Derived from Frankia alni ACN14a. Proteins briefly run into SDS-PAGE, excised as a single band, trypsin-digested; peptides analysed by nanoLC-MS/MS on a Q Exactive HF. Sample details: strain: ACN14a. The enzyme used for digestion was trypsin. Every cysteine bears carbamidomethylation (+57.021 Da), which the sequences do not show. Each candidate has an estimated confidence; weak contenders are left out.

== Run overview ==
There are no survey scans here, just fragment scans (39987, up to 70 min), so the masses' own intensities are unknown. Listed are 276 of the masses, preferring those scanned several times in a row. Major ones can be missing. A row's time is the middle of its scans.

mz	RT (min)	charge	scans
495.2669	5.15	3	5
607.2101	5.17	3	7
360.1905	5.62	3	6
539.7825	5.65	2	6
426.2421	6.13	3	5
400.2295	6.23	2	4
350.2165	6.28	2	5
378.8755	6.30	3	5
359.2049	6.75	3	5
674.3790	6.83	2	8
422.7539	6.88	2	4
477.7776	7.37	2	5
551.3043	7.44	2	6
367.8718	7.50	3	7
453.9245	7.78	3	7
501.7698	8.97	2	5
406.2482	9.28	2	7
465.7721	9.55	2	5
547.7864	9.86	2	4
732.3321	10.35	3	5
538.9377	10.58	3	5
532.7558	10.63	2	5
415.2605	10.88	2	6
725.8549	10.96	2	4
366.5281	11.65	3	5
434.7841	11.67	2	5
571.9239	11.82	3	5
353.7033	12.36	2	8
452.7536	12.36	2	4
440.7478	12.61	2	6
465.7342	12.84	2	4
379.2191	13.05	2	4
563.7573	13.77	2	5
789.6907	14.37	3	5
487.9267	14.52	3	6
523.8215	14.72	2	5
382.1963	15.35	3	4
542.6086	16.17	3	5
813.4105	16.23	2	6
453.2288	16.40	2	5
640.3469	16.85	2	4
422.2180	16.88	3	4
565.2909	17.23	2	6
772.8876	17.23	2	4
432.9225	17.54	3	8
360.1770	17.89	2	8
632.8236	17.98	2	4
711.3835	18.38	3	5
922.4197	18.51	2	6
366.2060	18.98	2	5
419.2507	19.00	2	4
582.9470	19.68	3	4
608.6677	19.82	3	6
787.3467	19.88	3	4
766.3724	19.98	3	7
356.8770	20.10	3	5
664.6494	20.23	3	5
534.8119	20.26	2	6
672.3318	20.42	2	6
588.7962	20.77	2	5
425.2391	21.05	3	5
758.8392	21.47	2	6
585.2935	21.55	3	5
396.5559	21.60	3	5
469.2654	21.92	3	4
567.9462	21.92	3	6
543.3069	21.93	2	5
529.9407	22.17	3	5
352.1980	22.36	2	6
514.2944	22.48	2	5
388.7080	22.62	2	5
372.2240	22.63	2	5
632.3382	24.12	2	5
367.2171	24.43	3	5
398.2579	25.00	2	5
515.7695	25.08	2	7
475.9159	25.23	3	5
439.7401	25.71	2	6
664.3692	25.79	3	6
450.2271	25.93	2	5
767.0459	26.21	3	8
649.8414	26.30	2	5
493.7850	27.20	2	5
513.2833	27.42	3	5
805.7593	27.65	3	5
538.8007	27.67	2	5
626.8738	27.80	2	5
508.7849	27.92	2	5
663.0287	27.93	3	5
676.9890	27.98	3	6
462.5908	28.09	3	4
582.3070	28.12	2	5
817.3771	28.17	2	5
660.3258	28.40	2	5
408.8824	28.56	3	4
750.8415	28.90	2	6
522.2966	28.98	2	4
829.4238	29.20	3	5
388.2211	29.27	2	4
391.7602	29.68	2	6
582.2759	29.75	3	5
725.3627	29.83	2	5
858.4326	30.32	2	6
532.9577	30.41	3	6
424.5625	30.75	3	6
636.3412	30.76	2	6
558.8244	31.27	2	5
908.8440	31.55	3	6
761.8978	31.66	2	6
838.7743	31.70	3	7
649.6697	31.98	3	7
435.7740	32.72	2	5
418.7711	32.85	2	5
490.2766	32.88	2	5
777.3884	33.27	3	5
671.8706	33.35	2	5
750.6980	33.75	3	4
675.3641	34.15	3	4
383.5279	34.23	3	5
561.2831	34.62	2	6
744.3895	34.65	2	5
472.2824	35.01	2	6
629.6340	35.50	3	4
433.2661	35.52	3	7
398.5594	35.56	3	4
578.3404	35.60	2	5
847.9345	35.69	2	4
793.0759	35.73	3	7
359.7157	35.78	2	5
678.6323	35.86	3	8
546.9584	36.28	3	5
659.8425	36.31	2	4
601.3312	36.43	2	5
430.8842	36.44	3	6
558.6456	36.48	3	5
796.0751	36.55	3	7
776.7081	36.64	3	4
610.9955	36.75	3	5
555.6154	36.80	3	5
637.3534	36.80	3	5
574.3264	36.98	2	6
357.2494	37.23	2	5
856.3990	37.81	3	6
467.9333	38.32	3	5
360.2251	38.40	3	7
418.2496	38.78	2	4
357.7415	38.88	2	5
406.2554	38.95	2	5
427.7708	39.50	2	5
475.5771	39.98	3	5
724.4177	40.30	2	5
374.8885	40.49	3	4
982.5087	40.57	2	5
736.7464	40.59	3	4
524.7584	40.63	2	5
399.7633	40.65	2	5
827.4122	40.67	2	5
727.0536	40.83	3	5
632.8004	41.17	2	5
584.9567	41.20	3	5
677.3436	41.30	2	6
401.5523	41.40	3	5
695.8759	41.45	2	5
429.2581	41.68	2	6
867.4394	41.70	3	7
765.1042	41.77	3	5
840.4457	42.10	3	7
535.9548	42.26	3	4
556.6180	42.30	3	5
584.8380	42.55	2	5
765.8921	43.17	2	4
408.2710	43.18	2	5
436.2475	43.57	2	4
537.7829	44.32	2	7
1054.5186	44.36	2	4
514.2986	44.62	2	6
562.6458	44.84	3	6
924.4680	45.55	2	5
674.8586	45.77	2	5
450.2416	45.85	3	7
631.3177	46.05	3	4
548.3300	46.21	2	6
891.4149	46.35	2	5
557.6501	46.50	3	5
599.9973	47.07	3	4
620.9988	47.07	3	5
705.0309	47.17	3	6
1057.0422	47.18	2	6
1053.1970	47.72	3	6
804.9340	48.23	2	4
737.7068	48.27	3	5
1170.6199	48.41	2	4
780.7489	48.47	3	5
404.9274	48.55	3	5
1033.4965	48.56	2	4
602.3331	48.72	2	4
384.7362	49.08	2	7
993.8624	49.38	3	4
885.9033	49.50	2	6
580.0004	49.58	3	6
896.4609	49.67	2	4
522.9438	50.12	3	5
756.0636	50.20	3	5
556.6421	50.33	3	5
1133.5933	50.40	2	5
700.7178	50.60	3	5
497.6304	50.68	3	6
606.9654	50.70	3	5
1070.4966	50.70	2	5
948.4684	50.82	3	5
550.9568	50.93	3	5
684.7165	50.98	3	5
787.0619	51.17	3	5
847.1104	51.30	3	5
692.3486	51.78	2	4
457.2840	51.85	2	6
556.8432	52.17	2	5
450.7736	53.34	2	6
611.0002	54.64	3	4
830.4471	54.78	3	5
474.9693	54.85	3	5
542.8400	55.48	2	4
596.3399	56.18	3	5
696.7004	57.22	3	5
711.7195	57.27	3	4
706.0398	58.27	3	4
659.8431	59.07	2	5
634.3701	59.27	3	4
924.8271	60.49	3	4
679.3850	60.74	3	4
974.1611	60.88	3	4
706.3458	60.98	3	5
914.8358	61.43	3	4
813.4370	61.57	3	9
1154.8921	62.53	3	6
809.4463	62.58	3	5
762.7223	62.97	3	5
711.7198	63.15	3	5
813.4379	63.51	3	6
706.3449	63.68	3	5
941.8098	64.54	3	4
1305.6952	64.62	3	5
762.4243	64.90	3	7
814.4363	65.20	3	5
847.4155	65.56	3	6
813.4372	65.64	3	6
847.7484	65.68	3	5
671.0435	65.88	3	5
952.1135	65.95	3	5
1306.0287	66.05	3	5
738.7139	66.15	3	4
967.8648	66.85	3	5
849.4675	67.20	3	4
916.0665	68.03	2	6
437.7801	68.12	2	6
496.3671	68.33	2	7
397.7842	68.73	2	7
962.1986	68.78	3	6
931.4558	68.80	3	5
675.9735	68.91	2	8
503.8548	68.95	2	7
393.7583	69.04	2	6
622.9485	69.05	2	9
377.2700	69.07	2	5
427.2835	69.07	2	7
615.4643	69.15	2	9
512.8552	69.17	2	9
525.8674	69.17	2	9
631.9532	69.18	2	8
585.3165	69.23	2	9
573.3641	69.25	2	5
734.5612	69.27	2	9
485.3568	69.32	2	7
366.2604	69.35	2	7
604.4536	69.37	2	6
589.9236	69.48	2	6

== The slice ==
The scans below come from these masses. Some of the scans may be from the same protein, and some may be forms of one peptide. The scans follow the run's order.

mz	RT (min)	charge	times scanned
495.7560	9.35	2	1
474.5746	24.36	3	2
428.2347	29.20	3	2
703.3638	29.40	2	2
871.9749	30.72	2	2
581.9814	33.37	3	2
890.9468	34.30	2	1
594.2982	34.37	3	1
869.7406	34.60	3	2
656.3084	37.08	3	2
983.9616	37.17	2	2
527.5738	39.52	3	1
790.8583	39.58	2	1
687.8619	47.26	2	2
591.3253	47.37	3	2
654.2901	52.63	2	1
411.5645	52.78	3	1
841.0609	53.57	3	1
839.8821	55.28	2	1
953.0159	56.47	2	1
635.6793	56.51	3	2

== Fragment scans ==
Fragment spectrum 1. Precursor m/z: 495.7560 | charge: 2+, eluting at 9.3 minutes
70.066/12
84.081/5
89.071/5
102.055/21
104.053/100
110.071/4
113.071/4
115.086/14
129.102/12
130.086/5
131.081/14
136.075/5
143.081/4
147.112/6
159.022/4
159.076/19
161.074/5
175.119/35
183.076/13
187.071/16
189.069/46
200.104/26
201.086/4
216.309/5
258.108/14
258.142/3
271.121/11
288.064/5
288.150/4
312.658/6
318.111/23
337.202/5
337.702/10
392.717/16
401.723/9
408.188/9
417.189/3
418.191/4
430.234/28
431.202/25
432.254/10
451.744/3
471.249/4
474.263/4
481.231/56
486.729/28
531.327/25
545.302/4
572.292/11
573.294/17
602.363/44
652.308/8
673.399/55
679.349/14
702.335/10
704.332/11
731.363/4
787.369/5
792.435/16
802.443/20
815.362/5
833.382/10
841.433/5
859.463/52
Best candidate: MGEAAVREK
Estimated probability: 0.99
What each peak is: {"y1": 147.112, "y3": 432.254, "y4": 531.327, "y5": 602.363, "y6": 673.399, "y6(2+)": 337.202, "y7": 802.443, "y7(2+)": 401.723, "y8": 859.463, "y8(2+)": 430.234, "b2": 189.069, "b3": 318.111, "y1-H2O": 129.102, "y1-NH3": 130.086, "y2-H2O": 258.142, "y7-H2O(2+)": 392.717, "a2": 161.074, "internal-AA-CO": 115.086, "internal-AA": 143.081, "internal-GE-CO": 159.076, "internal-EA-H2O": 183.076, "internal-GE": 187.071, "internal-EA": 201.086, "internal-GEA": 258.108, "K-NH3 immonium": 84.081, "E immonium": 102.055, "M immonium": 104.053}

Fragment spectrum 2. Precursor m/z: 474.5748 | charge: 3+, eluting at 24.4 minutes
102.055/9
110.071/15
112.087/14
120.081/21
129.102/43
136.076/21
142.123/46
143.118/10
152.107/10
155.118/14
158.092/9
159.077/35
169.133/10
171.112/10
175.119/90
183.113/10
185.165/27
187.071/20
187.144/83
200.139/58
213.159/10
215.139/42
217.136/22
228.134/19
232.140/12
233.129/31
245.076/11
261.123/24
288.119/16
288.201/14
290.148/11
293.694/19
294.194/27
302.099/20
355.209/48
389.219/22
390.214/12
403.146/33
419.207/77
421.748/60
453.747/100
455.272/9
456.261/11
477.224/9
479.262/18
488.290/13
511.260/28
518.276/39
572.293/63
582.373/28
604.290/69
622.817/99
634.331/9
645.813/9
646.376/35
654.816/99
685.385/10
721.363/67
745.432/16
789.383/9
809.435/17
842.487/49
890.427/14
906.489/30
Best candidate: ITGEDPYKVPM(+15.99)R
Estimated probability: 0.99
What each peak is: {"y1": 175.119, "y3": 419.207, "y4": 518.276, "y5": 646.376, "y6": 809.435, "y7": 906.489, "y7(2+)": 453.747, "y8(2+)": 511.260, "y10(2+)": 604.290, "y11(2+)": 654.816, "b2": 215.139, "y1-NH3": 158.092, "y3-CH4SO": 355.209, "y5-CH4SO": 582.373, "y6-CH4SO": 745.432, "y7-CH4SO": 842.487, "y7-CH4SO(2+)": 421.748, "y8-CH4SO(2+)": 479.262, "y10-CH4SO(2+)": 572.293, "y11-CH4SO(2+)": 622.817, "y11-H2O(2+)": 645.813, "a2": 187.144, "internal-TGE": 288.119, "internal-GED": 302.099, "internal-PYK": 389.219, "internal-TGED": 403.146, "internal-PYKV": 488.290, "E immonium": 102.055, "R-NH3 immonium": 112.087, "Y immonium": 136.076}

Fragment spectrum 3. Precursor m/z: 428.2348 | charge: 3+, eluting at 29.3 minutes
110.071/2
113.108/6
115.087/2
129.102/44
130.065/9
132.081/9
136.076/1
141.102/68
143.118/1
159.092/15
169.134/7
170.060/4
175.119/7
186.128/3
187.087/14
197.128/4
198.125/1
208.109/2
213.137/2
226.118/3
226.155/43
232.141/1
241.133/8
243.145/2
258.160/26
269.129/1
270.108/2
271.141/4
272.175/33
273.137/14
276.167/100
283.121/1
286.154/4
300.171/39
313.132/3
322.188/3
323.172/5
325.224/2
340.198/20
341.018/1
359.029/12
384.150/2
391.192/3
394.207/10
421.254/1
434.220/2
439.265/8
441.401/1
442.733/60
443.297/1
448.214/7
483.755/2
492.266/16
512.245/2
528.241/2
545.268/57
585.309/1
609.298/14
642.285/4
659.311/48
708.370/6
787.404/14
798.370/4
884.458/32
Best candidate: IWVPKNPGDTR
Estimated probability: 0.99
What each peak is: {"y1": 175.119, "y2": 276.167, "y3": 391.192, "y4": 448.214, "y5": 545.268, "y5(2+)": 273.137, "y6": 659.311, "y7": 787.404, "y7(2+)": 394.207, "y8": 884.458, "y8(2+)": 442.733, "y9(2+)": 492.266, "y10(2+)": 585.309, "b2": 300.171, "y5-NH3": 528.241, "y6-NH3": 642.285, "y8-NH3(2+)": 434.220, "y9-NH3(2+)": 483.755, "a2": 272.175, "internal-VP-CO": 169.134, "internal-VP": 197.128, "internal-PK": 226.155, "internal-KN": 243.145, "internal-WV-CO": 258.160, "internal-PGD": 270.108, "internal-WV": 286.154, "internal-VPK": 325.224, "internal-PKN": 340.198, "internal-NPGD": 384.150, "internal-VPKN": 439.265, "internal-PKNPGD": 609.298, "W immonium": 159.092}

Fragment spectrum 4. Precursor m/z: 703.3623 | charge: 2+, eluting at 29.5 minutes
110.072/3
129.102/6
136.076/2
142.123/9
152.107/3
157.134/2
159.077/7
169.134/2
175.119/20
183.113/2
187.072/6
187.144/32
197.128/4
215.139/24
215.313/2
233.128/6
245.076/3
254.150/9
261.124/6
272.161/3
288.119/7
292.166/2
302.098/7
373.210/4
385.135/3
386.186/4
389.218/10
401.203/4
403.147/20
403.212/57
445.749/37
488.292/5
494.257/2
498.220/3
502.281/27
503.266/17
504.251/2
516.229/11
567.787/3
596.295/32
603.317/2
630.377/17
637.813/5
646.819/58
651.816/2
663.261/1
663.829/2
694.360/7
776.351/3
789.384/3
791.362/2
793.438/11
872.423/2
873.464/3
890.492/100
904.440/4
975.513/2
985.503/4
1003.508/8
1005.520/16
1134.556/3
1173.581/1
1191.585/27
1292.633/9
Compared with scan 2, the neutral mass is about 15.99 Da lighter. The peaks in common include that scan's b2 and y1. Moved by the same mass: that scan's y3 to 403.212, y4 to 502.281, y5 to 630.377, y6 to 793.438, y7 to 890.492.
Best candidate: ITGEDPYKVPMR
Estimated probability: 0.99
What each peak is: {"y1": 175.119, "y3": 403.212, "y4": 502.281, "y5": 630.377, "y6": 793.438, "y7": 890.492, "y7(2+)": 445.749, "y8": 1005.520, "y8(2+)": 503.266, "y9": 1134.556, "y9(2+)": 567.787, "y10": 1191.585, "y10(2+)": 596.295, "y11": 1292.633, "y11(2+)": 646.819, "b2": 215.139, "b3": 272.161, "b4": 401.203, "b5": 516.229, "b7": 776.351, "b8": 904.440, "b9": 1003.508, "y3-NH3": 386.186, "y7-NH3": 873.464, "y8-H2O(2+)": 494.257, "y10-H2O": 1173.581, "y11-H2O(2+)": 637.813, "b2-H2O": 197.128, "b3-H2O": 254.150, "b5-H2O": 498.220, "b9-H2O": 985.503, "a2": 187.144, "a4": 373.210, "a9": 975.513, "parent-H2O(2+)": 694.360, "internal-TG": 159.077, "internal-GE": 187.072, "internal-PY-CO": 233.128, "internal-ED": 245.076, "internal-PY": 261.124, "internal-TGE": 288.119, "internal-YK": 292.166, "internal-GED": 302.098, "internal-PYK": 389.218, "internal-TGED": 403.147, "Y immonium": 136.076}

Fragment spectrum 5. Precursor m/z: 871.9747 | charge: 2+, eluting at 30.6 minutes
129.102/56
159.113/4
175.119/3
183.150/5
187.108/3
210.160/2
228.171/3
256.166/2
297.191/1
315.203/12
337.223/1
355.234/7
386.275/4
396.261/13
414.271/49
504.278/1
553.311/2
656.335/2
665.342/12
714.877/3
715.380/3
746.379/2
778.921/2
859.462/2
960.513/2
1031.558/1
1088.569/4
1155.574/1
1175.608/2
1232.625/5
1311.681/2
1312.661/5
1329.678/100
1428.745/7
Best candidate: SVKVPGSGATINQSLER
Estimated probability: 0.99
What each peak is: {"y1": 175.119, "y4": 504.278, "y6": 746.379, "y7": 859.462, "y8": 960.513, "y9": 1031.558, "y10": 1088.569, "y11": 1175.608, "y12": 1232.625, "y13": 1329.678, "y13(2+)": 665.342, "y14": 1428.745, "y14(2+)": 714.877, "y15(2+)": 778.921, "b2": 187.108, "b3": 315.203, "b4": 414.271, "y13-NH3": 1312.661, "y13-H2O(2+)": 656.335, "b3-H2O": 297.191, "b4-H2O": 396.261, "a2": 159.113, "a4": 386.275, "internal-VK": 228.171, "y14(2+) isotope": 715.380}

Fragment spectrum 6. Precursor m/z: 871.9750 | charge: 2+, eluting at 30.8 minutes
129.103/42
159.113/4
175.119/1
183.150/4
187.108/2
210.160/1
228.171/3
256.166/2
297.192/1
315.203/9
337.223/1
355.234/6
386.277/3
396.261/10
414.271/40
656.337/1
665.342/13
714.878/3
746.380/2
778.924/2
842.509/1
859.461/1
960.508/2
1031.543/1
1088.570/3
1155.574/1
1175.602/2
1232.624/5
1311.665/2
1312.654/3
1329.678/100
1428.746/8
Same precursor as scan 5 and at about the same time. The peaks in common include that scan's y10, y11, y12, y13, y13(2+), y14, y14(2+) and y15(2+).
Best candidate: SVKVPGSGATINQSLER
Estimated probability: 0.99
What each peak is: {"y1": 175.119, "y6": 746.380, "y7": 859.461, "y8": 960.508, "y9": 1031.543, "y10": 1088.570, "y11": 1175.602, "y12": 1232.624, "y13": 1329.678, "y13(2+)": 665.342, "y14": 1428.746, "y14(2+)": 714.878, "y15(2+)": 778.924, "b2": 187.108, "b3": 315.203, "b4": 414.271, "y13-H2O": 1311.665, "y13-NH3": 1312.654, "y13-H2O(2+)": 656.337, "b3-H2O": 297.192, "b4-H2O": 396.261, "a2": 159.113, "a4": 386.277, "internal-VK": 228.171}

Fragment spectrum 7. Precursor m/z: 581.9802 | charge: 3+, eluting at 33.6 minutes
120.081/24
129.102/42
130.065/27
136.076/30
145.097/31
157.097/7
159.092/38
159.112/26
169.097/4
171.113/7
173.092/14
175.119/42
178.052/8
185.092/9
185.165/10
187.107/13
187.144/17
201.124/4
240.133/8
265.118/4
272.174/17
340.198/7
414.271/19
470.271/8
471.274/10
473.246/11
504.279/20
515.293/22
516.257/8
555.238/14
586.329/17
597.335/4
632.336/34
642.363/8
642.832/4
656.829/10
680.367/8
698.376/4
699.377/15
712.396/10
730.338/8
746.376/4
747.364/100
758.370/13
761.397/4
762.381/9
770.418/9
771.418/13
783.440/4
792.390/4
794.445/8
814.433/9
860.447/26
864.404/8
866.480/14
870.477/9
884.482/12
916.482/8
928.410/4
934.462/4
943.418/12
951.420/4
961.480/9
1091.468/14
Against scan 6, the neutral mass is about 0.98 Da heavier. The peaks in common include scan 6's b2, b4 and y1. Moved by the same mass: scan 6's y6 to 747.364, y7 to 860.447.
Best candidate: SVKVPGSGATIN(+0.98)QSLER
Estimated probability: 0.98
What each peak is: {"y1": 175.119, "y4": 504.279, "y5": 632.336, "y6": 747.364, "y7": 860.447, "b2": 187.107, "b4": 414.271, "b8": 712.396, "b9": 783.440, "b10": 884.482, "y6-NH3": 730.338, "y13-H2O(2+)": 656.829, "b2-H2O": 169.097, "b10-H2O": 866.480, "a2": 159.112}

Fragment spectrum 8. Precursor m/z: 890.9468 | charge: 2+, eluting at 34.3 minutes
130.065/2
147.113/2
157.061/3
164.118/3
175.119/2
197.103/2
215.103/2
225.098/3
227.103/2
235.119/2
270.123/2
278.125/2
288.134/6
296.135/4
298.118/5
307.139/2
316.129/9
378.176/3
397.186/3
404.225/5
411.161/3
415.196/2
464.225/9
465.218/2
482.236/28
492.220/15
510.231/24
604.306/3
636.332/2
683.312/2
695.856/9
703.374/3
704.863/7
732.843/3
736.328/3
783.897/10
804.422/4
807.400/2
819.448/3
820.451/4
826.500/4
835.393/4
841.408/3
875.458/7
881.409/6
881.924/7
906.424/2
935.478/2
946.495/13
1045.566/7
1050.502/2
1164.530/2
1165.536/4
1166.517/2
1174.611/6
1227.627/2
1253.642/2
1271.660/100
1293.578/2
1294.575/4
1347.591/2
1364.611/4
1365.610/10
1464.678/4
Best candidate: VDASHPEVAATVAEATGR
Estimated probability: 0.99
What each peak is: {"y1": 175.119, "y4": 404.225, "y6": 604.306, "y7": 703.374, "y8": 804.422, "y9": 875.458, "y10": 946.495, "y11": 1045.566, "y12": 1174.611, "y13": 1271.660, "y13(2+)": 636.332, "y14(2+)": 704.863, "y16(2+)": 783.897, "y17(2+)": 841.408, "b2": 215.103, "b5": 510.231, "b7": 736.328, "b8": 835.393, "b9": 906.424, "y13-H2O": 1253.642, "y14-H2O(2+)": 695.856, "b5-H2O": 492.220, "a5": 482.236, "a8": 807.400, "internal-SH-CO": 197.103, "internal-SH": 225.098, "internal-PE": 227.103, "internal-HP": 235.119, "internal-ASH-H2O": 278.125, "internal-ASH": 296.135, "internal-DASH": 411.161}

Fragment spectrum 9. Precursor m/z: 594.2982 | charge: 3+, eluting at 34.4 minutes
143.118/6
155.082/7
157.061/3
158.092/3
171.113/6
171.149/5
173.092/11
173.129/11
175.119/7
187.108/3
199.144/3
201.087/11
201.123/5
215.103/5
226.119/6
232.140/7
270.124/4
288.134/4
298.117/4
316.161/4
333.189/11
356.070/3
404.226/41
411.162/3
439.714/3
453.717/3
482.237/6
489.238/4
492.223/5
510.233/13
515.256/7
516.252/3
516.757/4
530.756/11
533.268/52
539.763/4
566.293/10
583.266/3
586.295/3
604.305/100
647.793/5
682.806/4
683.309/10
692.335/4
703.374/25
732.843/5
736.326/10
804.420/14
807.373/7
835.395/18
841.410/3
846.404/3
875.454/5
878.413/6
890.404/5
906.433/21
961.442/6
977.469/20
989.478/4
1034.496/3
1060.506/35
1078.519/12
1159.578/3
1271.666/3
Same neutral mass as scan 8, at another charge and at about the same time. Shared peaks include scan 8's y1, y4, y6, y7, y8, y9, y13 and y17(2+).
Best candidate: VDASHPEVAATVAEATGR
Estimated probability: 0.99
What each peak is: {"y1": 175.119, "y2": 232.140, "y3": 333.189, "y4": 404.226, "y5": 533.268, "y6": 604.305, "y7": 703.374, "y8": 804.420, "y9": 875.454, "y13": 1271.666, "y17(2+)": 841.410, "b2": 215.103, "b5": 510.233, "b7": 736.326, "b8": 835.395, "b9": 906.433, "b9(2+)": 453.717, "b10": 977.469, "b10(2+)": 489.238, "b11": 1078.519, "b11(2+)": 539.763, "y1-NH3": 158.092, "y3-NH3": 316.161, "y5-H2O": 515.256, "y6-H2O": 586.295, "b5-H2O": 492.223, "b11-H2O": 1060.506, "b11-H2O(2+)": 530.756, "b12-H2O": 1159.578, "a2": 187.108, "a5": 482.237, "internal-VA-CO": 143.118, "internal-AT-H2O": 155.082, "internal-VA": 171.113, "internal-AT": 173.092, "internal-TV-CO": 173.129, "internal-AE": 201.087, "internal-TV": 201.123, "internal-DASH": 411.162}

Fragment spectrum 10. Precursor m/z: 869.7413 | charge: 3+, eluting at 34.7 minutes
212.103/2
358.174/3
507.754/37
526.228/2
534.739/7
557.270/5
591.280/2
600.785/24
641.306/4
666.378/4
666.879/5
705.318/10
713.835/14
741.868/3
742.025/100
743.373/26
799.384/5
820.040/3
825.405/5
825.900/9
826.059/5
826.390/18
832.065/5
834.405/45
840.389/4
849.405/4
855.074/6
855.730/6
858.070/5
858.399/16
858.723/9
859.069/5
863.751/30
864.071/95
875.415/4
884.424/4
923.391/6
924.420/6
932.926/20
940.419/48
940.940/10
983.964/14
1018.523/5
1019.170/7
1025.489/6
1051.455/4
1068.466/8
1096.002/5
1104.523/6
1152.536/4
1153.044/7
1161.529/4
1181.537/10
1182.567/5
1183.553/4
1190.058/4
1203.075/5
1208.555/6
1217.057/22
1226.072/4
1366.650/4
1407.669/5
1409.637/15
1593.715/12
Best candidate: NPGDTRSPDQIPEADRDYYLER
Estimated probability: 0.99
What each peak is: {"y5": 743.373, "y6": 858.399, "y7(2+)": 507.754, "y9(2+)": 600.785, "y11(2+)": 713.835, "y13(2+)": 834.405, "y16(2+)": 983.964, "b2": 212.103, "b6": 641.306, "b9": 940.419, "b10": 1068.466, "b10(2+)": 534.739, "b11(2+)": 591.280, "b13": 1407.669, "b15": 1593.715, "b16(2+)": 875.415, "b17(2+)": 932.926, "b19(2+)": 1096.002, "b20(2+)": 1152.536, "b21(2+)": 1217.057, "y6-H2O": 840.389, "y9-H2O": 1182.567, "y9-NH3": 1183.553, "y11-NH3": 1409.637, "y11-NH3(2+)": 705.318, "y13-H2O(2+)": 825.405, "y13-NH3(2+)": 825.900, "y19-NH3(2+)": 1161.529, "y20-NH3(2+)": 1190.058, "b9-NH3": 923.391, "b10-NH3": 1051.455, "b10-NH3(2+)": 526.228, "b17-NH3(2+)": 924.420, "b21-NH3(2+)": 1208.555, "parent-NH3(3+)": 864.071, "b20(2+) isotope": 1153.044}

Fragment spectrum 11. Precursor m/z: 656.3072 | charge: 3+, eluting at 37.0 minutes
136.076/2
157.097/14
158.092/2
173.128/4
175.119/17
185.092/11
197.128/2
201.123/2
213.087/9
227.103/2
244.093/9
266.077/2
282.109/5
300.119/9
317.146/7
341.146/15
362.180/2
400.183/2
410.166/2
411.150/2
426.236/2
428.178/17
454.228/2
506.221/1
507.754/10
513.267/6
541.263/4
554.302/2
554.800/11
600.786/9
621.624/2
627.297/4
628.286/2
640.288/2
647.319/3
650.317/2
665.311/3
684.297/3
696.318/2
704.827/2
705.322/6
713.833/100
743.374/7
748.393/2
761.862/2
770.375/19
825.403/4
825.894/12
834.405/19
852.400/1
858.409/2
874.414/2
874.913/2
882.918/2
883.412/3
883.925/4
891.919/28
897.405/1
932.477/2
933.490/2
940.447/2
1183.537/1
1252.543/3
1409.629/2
Compared with scan 10, the neutral mass is about 640.30 Da lighter. Shared peaks include that scan's y5, y7(2+), y9(2+), y11(2+) and y13(2+). Moved by the same mass: scan 10's b9 to 300.119 (b3 here).
Best candidate: SPDQIPEADRDYYLER
Estimated probability: 0.99
What each peak is: {"y1": 175.119, "y5": 743.374, "y7(2+)": 507.754, "y9(2+)": 600.786, "y10(2+)": 665.311, "y11(2+)": 713.833, "y12(2+)": 770.375, "y13(2+)": 834.405, "y14(2+)": 891.919, "y15(2+)": 940.447, "y15(3+)": 627.297, "b2": 185.092, "b3": 300.119, "b4": 428.178, "b5": 541.263, "y1-NH3": 158.092, "y9-NH3": 1183.537, "y11-NH3": 1409.629, "y11-H2O(2+)": 704.827, "y11-NH3(2+)": 705.322, "y12-NH3(2+)": 761.862, "y13-H2O(2+)": 825.403, "y13-NH3(2+)": 825.894, "y14-H2O(2+)": 882.918, "y14-NH3(2+)": 883.412, "b3-H2O": 282.109, "b4-H2O": 410.166, "b4-NH3": 411.150, "a2": 157.097, "a4": 400.183, "a5": 513.267, "internal-PD": 213.087, "internal-PE": 227.103, "internal-DQ": 244.093, "internal-PDQ": 341.146, "internal-PDQI": 454.228, "internal-PEADRD": 684.297, "Y immonium": 136.076}

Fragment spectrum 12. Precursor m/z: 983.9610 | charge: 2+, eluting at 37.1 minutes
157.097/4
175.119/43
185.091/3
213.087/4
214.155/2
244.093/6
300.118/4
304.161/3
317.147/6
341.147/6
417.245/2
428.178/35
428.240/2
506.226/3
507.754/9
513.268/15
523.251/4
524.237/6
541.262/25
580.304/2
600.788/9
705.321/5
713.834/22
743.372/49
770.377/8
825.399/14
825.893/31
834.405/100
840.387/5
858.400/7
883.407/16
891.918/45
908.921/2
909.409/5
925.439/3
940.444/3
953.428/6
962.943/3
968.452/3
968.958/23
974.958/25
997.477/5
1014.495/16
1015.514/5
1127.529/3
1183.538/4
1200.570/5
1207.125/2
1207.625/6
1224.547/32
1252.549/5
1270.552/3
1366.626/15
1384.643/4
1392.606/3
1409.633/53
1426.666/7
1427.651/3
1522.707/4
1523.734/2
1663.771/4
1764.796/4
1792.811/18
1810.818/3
The same neutral mass as scan 11, in a different charge state and at about the same time. Shared peaks include scan 11's y1, y5, y9(2+), y11(2+), y12(2+), y13(2+), y14(2+) and y15(2+).
Best candidate: SPDQIPEADRDYYLER
Estimated probability: 0.99
What each peak is: {"y1": 175.119, "y2": 304.161, "y3": 417.245, "y4": 580.304, "y5": 743.372, "y6": 858.400, "y7": 1014.495, "y9": 1200.570, "y9(2+)": 600.788, "y11": 1426.666, "y11(2+)": 713.834, "y12(2+)": 770.377, "y13(2+)": 834.405, "y14(2+)": 891.918, "y15(2+)": 940.444, "b2": 185.091, "b3": 300.118, "b4": 428.178, "b5": 541.262, "b9": 953.428, "b11": 1224.547, "b14": 1663.771, "b15": 1792.811, "y6-H2O": 840.387, "y7-NH3": 997.477, "y9-NH3": 1183.538, "y11-NH3": 1409.633, "y11-NH3(2+)": 705.321, "y12-NH3": 1522.707, "y13-H2O(2+)": 825.399, "y13-NH3(2+)": 825.893, "y14-H2O": 1764.796, "y14-NH3(2+)": 883.407, "b5-H2O": 523.251, "b5-NH3": 524.237, "a2": 157.097, "a5": 513.268, "parent-H2O(2+)": 974.958, "internal-PD": 213.087, "internal-DQ": 244.093, "internal-PDQ": 341.147}

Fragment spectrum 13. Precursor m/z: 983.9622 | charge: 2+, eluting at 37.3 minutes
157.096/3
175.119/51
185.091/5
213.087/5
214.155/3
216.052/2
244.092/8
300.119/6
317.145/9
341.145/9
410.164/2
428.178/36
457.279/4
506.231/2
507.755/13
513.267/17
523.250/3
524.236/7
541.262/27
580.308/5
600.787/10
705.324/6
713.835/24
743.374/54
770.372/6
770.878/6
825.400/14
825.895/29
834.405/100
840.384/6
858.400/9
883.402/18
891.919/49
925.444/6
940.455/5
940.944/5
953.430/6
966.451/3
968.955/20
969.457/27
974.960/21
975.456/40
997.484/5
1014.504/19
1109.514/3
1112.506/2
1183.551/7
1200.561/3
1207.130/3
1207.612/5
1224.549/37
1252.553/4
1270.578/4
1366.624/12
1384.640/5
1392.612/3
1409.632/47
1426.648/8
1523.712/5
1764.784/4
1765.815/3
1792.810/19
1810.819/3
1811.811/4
Same precursor as scan 12 and at about the same time. Shared peaks include scan 12's y9, y9(2+), y11, y11(2+), y12(2+), y13(2+), y14(2+) and y15(2+).
Best candidate: SPDQIPEADRDYYLER
Estimated probability: 0.99
What each peak is: {"y1": 175.119, "y4": 580.308, "y5": 743.374, "y6": 858.400, "y7": 1014.504, "y9": 1200.561, "y9(2+)": 600.787, "y11": 1426.648, "y11(2+)": 713.835, "y12(2+)": 770.372, "y13(2+)": 834.405, "y14(2+)": 891.919, "y15(2+)": 940.455, "b2": 185.091, "b3": 300.119, "b4": 428.178, "b5": 541.262, "b9": 953.430, "b10": 1109.514, "b11": 1224.549, "b15": 1792.810, "y6-H2O": 840.384, "y7-NH3": 997.484, "y8-NH3": 1112.506, "y9-NH3": 1183.551, "y11-NH3": 1409.632, "y11-NH3(2+)": 705.324, "y13-H2O(2+)": 825.400, "y13-NH3(2+)": 825.895, "y14-NH3": 1765.815, "y14-NH3(2+)": 883.402, "b4-H2O": 410.164, "b5-H2O": 523.250, "b5-NH3": 524.236, "a2": 157.096, "a5": 513.267, "parent-H2O(2+)": 974.960, "parent-NH3(2+)": 975.456, "internal-PD": 213.087, "internal-DQ": 244.092, "internal-PDQ": 341.145, "y12(2+) isotope": 770.878}

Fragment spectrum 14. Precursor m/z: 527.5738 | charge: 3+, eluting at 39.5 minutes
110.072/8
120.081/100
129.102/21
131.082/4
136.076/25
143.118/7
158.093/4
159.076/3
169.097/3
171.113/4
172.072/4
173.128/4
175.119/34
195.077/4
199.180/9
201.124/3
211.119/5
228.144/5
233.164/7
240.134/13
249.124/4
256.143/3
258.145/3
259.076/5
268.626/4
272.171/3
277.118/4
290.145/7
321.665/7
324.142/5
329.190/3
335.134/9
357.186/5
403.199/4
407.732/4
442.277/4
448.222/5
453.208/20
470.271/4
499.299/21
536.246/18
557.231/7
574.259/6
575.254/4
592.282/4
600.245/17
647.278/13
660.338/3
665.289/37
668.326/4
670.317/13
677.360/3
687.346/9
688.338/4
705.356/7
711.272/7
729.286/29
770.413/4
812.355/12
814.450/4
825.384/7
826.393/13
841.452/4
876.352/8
Best candidate: EKYGNLFEM(+15.99)YDR
Estimated probability: 0.99
What each peak is: {"y1": 175.119, "y2": 290.145, "y3": 453.208, "y4": 600.245, "y5": 729.286, "y6": 876.352, "b2": 258.145, "b6": 705.356, "y1-NH3": 158.093, "y4-CH4SO": 536.246, "y5-CH4SO": 665.289, "y5-H2O": 711.272, "y6-CH4SO": 812.355, "b2-H2O": 240.134, "b3-H2O": 403.199, "b5-H2O": 574.259, "b6-H2O": 687.346, "a6": 677.360, "internal-GN": 172.072, "internal-FE-CO": 249.124, "internal-FE": 277.118, "internal-YGN": 335.134, "internal-YGNL": 448.222, "F immonium": 120.081, "Y immonium": 136.076}

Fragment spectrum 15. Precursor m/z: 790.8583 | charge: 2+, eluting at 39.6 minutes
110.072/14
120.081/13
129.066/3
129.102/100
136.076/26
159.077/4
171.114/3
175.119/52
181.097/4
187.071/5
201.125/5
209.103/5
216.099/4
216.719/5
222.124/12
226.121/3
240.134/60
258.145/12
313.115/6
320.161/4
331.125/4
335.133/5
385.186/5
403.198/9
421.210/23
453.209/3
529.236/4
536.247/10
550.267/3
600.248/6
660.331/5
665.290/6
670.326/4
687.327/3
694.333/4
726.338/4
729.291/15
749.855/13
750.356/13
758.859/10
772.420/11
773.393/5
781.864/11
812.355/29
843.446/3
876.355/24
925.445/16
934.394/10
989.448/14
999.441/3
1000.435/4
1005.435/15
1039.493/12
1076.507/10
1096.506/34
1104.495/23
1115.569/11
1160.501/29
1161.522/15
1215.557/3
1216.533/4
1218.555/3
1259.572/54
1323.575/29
The same neutral mass as scan 14, in a different charge state and at about the same time. Shared peaks include that scan's b2, y1, y3, y4, y5 and y6.
Best candidate: EKYGNLFEM(+15.99)YDR
Estimated probability: 0.99
What each peak is: {"y1": 175.119, "y3": 453.209, "y4": 600.248, "y5": 729.291, "y6": 876.355, "y7": 989.448, "y9": 1160.501, "y10": 1323.575, "y11(2+)": 726.338, "b2": 258.145, "b3": 421.210, "y4-CH4SO": 536.247, "y5-CH4SO": 665.290, "y6-CH4SO": 812.355, "y7-CH4SO": 925.445, "y8-CH4SO": 1039.493, "y9-CH4SO": 1096.506, "y10-CH4SO": 1259.572, "b2-H2O": 240.134, "b3-H2O": 403.198, "parent-CH4SO(2+)": 758.859, "parent-H2O(2+)": 781.864, "F immonium": 120.081, "Y immonium": 136.076}

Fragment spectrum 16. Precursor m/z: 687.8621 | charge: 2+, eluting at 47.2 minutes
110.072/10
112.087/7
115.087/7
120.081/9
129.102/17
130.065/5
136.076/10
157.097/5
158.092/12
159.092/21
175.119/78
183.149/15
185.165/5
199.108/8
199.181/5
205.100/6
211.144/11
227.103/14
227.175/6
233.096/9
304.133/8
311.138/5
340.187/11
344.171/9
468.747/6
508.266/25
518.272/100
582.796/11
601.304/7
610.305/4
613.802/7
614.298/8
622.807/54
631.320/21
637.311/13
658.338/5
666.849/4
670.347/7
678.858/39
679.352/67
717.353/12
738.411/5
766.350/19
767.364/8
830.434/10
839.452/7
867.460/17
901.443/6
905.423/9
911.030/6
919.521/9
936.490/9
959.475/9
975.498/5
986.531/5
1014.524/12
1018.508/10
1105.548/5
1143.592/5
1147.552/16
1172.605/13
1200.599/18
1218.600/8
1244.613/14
Best candidate: LPELREEFWR
Estimated probability: 0.99
What each peak is: {"y1": 175.119, "y3": 508.266, "y4": 637.311, "y5": 766.350, "y7(2+)": 518.272, "y8(2+)": 582.796, "y9(2+)": 631.320, "b2": 211.144, "b3": 340.187, "b6": 738.411, "b7": 867.460, "b8": 1014.524, "b9": 1200.599, "y1-NH3": 158.092, "y2-NH3": 344.171, "y6-NH3": 905.423, "y7-NH3": 1018.508, "y8-NH3": 1147.552, "y9-NH3": 1244.613, "y9-NH3(2+)": 622.807, "a2": 183.149, "a8": 986.531, "a9": 1172.605, "parent-H2O(2+)": 678.858, "parent-NH3(2+)": 679.352, "internal-PE-CO": 199.108, "internal-PE": 227.103, "R-NH3 immonium": 112.087, "F immonium": 120.081, "W immonium": 159.092}
Probably co-isolated: TMALELGEDQIR (2+), giving b2 233.096, b3 304.133, y6 717.353, y7 830.434, y8 959.475

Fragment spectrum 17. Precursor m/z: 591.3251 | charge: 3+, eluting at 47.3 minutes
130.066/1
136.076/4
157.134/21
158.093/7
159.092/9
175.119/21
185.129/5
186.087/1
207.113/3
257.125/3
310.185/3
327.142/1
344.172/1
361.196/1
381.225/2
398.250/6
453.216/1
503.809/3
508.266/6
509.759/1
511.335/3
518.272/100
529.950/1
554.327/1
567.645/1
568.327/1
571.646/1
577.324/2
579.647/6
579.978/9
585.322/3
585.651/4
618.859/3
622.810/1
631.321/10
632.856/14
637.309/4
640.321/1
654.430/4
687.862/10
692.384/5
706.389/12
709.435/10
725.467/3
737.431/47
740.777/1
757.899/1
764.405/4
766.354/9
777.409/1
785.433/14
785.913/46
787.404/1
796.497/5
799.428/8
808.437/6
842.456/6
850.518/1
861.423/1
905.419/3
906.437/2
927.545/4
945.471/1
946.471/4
Compared with scan 16, the neutral mass is about 397.24 Da heavier. Recurring here: scan 16's y1, y3, y4, y5, y7(2+) and y9(2+). Moved by the same mass: scan 16's b3 to 737.431 (b7 here).
Best candidate: ALGRLPELREEFWR
Estimated probability: 0.99
What each peak is: {"y1": 175.119, "y2": 361.196, "y3": 508.266, "y4": 637.309, "y5": 766.354, "y7(2+)": 518.272, "y9(2+)": 631.321, "y10(2+)": 687.862, "y12(3+)": 529.950, "y13(3+)": 567.645, "b2": 185.129, "b4": 398.250, "b5": 511.335, "b7": 737.431, "b8": 850.518, "b9(2+)": 503.809, "b10(2+)": 568.327, "b11(2+)": 632.856, "b12(2+)": 706.389, "b13(2+)": 799.428, "y1-NH3": 158.093, "y2-NH3": 344.172, "y6-NH3": 905.419, "y6-NH3(2+)": 453.216, "y7-NH3(2+)": 509.759, "y9-NH3(2+)": 622.810, "y12-NH3(2+)": 785.913, "y13-NH3(2+)": 842.456, "b4-NH3": 381.225, "a2": 157.134, "a7": 709.435, "parent-H2O(3+)": 585.322, "parent-NH3(3+)": 585.651, "W immonium": 159.092}

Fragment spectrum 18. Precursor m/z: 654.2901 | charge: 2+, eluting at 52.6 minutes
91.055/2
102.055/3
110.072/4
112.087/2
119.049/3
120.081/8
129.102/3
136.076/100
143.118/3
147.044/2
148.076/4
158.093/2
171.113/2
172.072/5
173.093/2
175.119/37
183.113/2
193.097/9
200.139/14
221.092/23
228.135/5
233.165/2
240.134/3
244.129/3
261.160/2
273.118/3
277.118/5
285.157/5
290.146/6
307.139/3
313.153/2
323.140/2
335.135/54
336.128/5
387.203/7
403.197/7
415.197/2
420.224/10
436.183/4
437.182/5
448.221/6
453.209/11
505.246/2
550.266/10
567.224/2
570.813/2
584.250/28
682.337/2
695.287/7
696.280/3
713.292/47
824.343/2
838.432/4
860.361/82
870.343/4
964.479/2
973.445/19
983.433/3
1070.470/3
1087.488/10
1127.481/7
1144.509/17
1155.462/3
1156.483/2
Relative to scan 14, this peptide measures about 273.13 Da lighter. The peaks in common include scan 14's y1, y2 and y3.
Best candidate: YGNLFEMYDR
Estimated probability: 0.99
What each peak is: {"y1": 175.119, "y2": 290.146, "y3": 453.209, "y4": 584.250, "y5": 713.292, "y6": 860.361, "y7": 973.445, "y8": 1087.488, "y9": 1144.509, "b2": 221.092, "b3": 335.135, "b4": 448.221, "y1-NH3": 158.093, "y2-NH3": 273.118, "y3-NH3": 436.183, "y4-NH3": 567.224, "y5-H2O": 695.287, "y8-NH3": 1070.470, "y9-NH3": 1127.481, "a2": 193.097, "a3": 307.139, "a4": 420.224, "internal-GN": 172.072, "internal-NL-CO": 200.139, "internal-NL": 228.135, "internal-LF-CO": 233.165, "internal-LF": 261.160, "internal-FE": 277.118, "internal-GNL": 285.157, "E immonium": 102.055, "R-NH3 immonium": 112.087, "F immonium": 120.081, "Y immonium": 136.076}

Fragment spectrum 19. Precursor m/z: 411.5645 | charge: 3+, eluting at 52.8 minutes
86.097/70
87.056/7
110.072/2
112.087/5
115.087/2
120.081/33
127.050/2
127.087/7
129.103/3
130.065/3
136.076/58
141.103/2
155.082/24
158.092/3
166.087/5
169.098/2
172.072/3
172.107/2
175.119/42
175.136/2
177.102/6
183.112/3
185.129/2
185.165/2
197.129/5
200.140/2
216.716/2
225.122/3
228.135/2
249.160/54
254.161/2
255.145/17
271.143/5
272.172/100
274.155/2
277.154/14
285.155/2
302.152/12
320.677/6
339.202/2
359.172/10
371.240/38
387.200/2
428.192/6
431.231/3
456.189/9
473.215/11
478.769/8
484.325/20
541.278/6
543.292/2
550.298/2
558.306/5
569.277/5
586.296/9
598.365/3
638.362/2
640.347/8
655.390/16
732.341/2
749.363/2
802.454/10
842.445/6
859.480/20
Best candidate: IYPGFGNLVPR
Estimated probability: 0.99
What each peak is: {"y1": 175.119, "y2": 272.172, "y3": 371.240, "y4": 484.325, "y5": 598.365, "y6": 655.390, "y7": 802.454, "y8": 859.480, "y9(2+)": 478.769, "b2": 277.154, "b4": 431.231, "b7": 749.363, "y1-NH3": 158.092, "y2-H2O": 254.161, "y2-NH3": 255.145, "y6-NH3": 638.362, "y8-NH3": 842.445, "b7-NH3": 732.341, "a2": 249.160, "internal-PG-CO": 127.087, "internal-PG": 155.082, "internal-GN": 172.072, "internal-VP": 197.129, "internal-NL-CO": 200.140, "internal-NL": 228.135, "internal-GNL": 285.155, "internal-PGF": 302.152, "internal-PGFG": 359.172, "internal-PGFGN": 473.215, "internal-PGFGNL": 586.296, "L/I immonium": 86.097, "N immonium": 87.056, "R-NH3 immonium": 112.087, "F immonium": 120.081, "Y immonium": 136.076}

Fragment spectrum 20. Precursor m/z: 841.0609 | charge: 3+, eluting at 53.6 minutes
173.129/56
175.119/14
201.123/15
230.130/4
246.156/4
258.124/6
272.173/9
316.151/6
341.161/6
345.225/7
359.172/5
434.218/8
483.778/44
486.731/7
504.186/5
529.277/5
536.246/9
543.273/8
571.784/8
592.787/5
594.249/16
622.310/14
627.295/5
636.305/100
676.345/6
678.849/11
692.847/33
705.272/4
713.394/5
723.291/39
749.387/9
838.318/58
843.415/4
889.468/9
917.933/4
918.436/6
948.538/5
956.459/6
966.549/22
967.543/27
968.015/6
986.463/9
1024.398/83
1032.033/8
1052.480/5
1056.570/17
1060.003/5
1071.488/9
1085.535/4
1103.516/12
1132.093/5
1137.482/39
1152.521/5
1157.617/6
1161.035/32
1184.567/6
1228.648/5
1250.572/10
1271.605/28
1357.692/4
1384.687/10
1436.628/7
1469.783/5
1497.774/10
Best candidate: TVDSFHRELGEILWDECGMAR
Estimated probability: 0.99
What each peak is: {"y1": 175.119, "y2": 246.156, "y4": 434.218, "y5": 594.249, "y6": 723.291, "y7": 838.318, "y8": 1024.398, "y9": 1137.482, "y10": 1250.572, "y12": 1436.628, "y15(2+)": 917.933, "y16(2+)": 986.463, "y17(2+)": 1060.003, "y18(2+)": 1103.516, "y19(2+)": 1161.035, "b2": 201.123, "b3": 316.151, "b7": 843.415, "b8(2+)": 486.731, "b9": 1085.535, "b9(2+)": 543.273, "b10(2+)": 571.784, "b11": 1271.605, "b11(2+)": 636.305, "b12": 1384.687, "b12(2+)": 692.847, "b13": 1497.774, "b13(2+)": 749.387, "y8-NH3(2+)": 504.186, "y19-NH3(2+)": 1152.521, "b11-H2O(2+)": 627.295, "a2": 173.129, "a13": 1469.783, "y15(2+) isotope": 918.436}
Probably co-isolated: WATVEGVAEIIGPDDPRPGVDAVR (3+), giving b2 258.124, y3 345.225, b3 359.172, y7 713.394, y9 966.549

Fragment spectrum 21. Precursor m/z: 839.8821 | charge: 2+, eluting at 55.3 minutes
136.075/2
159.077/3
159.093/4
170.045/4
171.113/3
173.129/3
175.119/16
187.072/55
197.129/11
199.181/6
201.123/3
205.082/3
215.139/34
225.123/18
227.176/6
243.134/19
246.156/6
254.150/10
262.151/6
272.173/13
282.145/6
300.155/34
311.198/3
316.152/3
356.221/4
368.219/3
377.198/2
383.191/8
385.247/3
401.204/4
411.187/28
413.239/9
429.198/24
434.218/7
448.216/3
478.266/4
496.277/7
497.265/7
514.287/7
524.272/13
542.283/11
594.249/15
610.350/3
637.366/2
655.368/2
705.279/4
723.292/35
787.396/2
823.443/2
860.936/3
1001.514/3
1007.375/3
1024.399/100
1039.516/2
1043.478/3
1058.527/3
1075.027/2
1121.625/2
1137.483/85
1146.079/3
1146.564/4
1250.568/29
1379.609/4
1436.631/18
Against scan 20, the neutral mass is about 842.41 Da lighter. Recurring here: that scan's y2, y4, y5, y6, y8, y9, y10 and y12. Moved by the same mass: that scan's b11 to 429.198 (b4 here), b12 to 542.283 (b5 here), b13 to 655.368 (b6 here).
Best candidate: ELGEILWDECGMAR
Estimated probability: 0.99
What each peak is: {"y1": 175.119, "y2": 246.156, "y3": 377.198, "y4": 434.218, "y5": 594.249, "y6": 723.292, "y8": 1024.399, "y9": 1137.483, "y10": 1250.568, "y11": 1379.609, "y12": 1436.631, "b2": 243.134, "b3": 300.155, "b4": 429.198, "b5": 542.283, "b6": 655.368, "y6-H2O": 705.279, "y8-NH3": 1007.375, "b2-H2O": 225.123, "b3-H2O": 282.145, "b4-H2O": 411.187, "b5-H2O": 524.272, "b7-H2O": 823.443, "a2": 215.139, "a4": 401.204, "a5": 514.287, "internal-GE-CO": 159.077, "internal-LG": 171.113, "internal-GE": 187.072, "internal-IL-CO": 199.181, "internal-IL": 227.176, "internal-EIL": 356.221, "internal-LGEI": 413.239, "W immonium": 159.093}

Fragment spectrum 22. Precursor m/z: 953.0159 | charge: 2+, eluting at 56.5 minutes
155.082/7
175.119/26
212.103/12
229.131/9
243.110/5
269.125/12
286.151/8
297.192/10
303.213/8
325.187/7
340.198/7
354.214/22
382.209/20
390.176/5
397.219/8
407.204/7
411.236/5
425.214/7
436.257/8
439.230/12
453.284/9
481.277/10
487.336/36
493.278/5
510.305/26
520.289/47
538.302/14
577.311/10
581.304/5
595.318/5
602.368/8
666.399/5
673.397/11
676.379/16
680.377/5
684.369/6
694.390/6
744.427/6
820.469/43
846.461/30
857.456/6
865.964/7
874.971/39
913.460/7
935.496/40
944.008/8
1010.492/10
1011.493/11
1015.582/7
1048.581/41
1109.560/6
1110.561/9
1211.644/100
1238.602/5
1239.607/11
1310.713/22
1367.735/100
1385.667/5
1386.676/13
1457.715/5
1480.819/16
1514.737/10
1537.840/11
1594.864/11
Best candidate: GVGPGGLGVYLDFADAIKR
Estimated probability: 0.99
What each peak is: {"y1": 175.119, "y2": 303.213, "y4": 487.336, "y5": 602.368, "y6": 673.397, "y7": 820.469, "y8": 935.496, "y9": 1048.581, "y10": 1211.644, "y11": 1310.713, "y12": 1367.735, "y12(2+)": 684.369, "y13": 1480.819, "y14": 1537.840, "y15": 1594.864, "y16(2+)": 846.461, "y17(2+)": 874.971, "b6": 425.214, "b7": 538.302, "b8": 595.318, "b9": 694.390, "b10": 857.456, "b18(2+)": 865.964, "b6-H2O": 407.204, "b7-H2O": 520.289, "b8-H2O": 577.311, "b9-H2O": 676.379, "a6": 397.219, "a7": 510.305, "a9": 666.399, "parent-H2O(2+)": 944.008, "internal-GP": 155.082, "internal-GPG": 212.103, "internal-GPGG": 269.125, "internal-PGGL": 325.187, "internal-PGGLG": 382.209, "internal-PGGLGV": 481.277}
Probably co-isolated: GGGAFGAFEVTNDVSAFTR (2+), giving b4 243.110, b5 390.176, y5 581.304, y6 680.377, y9 1010.492, y10 1109.560, y11 1238.602, y12 1385.667

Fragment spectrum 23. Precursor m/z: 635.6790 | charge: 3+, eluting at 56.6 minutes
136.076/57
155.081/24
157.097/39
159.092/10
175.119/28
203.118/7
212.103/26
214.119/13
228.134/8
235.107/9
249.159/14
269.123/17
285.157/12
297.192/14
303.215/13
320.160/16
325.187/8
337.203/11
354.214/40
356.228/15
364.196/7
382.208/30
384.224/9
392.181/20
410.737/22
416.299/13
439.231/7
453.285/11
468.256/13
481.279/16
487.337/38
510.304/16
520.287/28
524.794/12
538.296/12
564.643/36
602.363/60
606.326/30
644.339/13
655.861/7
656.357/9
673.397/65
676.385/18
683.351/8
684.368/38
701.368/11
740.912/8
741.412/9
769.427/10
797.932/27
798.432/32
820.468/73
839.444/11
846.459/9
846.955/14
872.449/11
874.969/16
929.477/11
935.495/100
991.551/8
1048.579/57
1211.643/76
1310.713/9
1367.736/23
The same neutral mass as scan 22, in a different charge state and at about the same time. Recurring here: scan 22's y8, y9, y10, y11, y12, y12(2+), y16(2+) and y17(2+).
Best candidate: GVGPGGLGVYLDFADAIKR
Estimated probability: 0.99
What each peak is: {"y1": 175.119, "y2": 303.215, "y3": 416.299, "y4": 487.337, "y5": 602.363, "y6": 673.397, "y6(2+)": 337.203, "y7": 820.468, "y7(2+)": 410.737, "y8": 935.495, "y8(2+)": 468.256, "y9": 1048.579, "y9(2+)": 524.794, "y10": 1211.643, "y10(2+)": 606.326, "y11": 1310.713, "y11(2+)": 655.861, "y12": 1367.736, "y12(2+)": 684.368, "y13(2+)": 740.912, "y14(2+)": 769.427, "y15(2+)": 797.932, "y16(2+)": 846.459, "y16(3+)": 564.643, "y17(2+)": 874.969, "b2": 157.097, "b3": 214.119, "b7": 538.296, "b7-H2O": 520.287, "b9-H2O": 676.385, "b10-H2O": 839.444, "a7": 510.304, "internal-GP": 155.081, "internal-GPG": 212.103, "internal-GGL": 228.134, "internal-GPGG": 269.123, "internal-GGLG": 285.157, "internal-GVY": 320.160, "internal-PGGL": 325.187, "internal-PGGLG": 382.208, "internal-YLD": 392.181, "internal-PGGLGV": 481.279, "Y immonium": 136.076, "y11(2+) isotope": 656.357, "y13(2+) isotope": 741.412, "y15(2+) isotope": 798.432, "y16(2+) isotope": 846.955}

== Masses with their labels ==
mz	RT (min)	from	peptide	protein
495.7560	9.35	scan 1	MGEAAVREK	sdhA
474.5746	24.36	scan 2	ITGEDPYKVPM(+15.99)R	sdhA
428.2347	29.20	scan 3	IWVPKNPGDTR	sdhA
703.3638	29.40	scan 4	ITGEDPYKVPMR	sdhA
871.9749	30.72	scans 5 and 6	SVKVPGSGATINQSLER	sdhA
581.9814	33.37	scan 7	SVKVPGSGATIN(+0.98)QSLER	sdhA
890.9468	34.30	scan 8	VDASHPEVAATVAEATGR	sdhA
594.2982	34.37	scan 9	VDASHPEVAATVAEATGR	sdhA
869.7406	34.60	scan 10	NPGDTRSPDQIPEADRDYYLER	sdhA
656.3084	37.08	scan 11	SPDQIPEADRDYYLER	sdhA
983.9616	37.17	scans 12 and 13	SPDQIPEADRDYYLER	sdhA
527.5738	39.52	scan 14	EKYGNLFEM(+15.99)YDR	sdhA
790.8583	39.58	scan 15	EKYGNLFEM(+15.99)YDR	sdhA
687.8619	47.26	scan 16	LPELREEFWR	sdhA
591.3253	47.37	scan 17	ALGRLPELREEFWR	sdhA
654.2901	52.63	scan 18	YGNLFEMYDR	sdhA
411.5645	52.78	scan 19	IYPGFGNLVPR	sdhA
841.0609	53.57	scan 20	TVDSFHRELGEILWDECGMAR	sdhA
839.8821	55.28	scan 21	ELGEILWDECGMAR	sdhA
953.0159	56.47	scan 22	GVGPGGLGVYLDFADAIKR	sdhA
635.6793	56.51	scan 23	GVGPGGLGVYLDFADAIKR	sdhA

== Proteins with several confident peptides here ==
- Scans 1, 2, 3, 4, 5, 6, 7, 8, 9, 10, 11, 12, 13, 14, 15, 16, 17, 18, 19, 20, 21, 22 and 23: 15 peptides of succinate dehydrogenase (sdhA, Q0RE27). These scans cover residues 301-338, 354-403, 476-493, 505-525 and 533-563 of its 645 residues.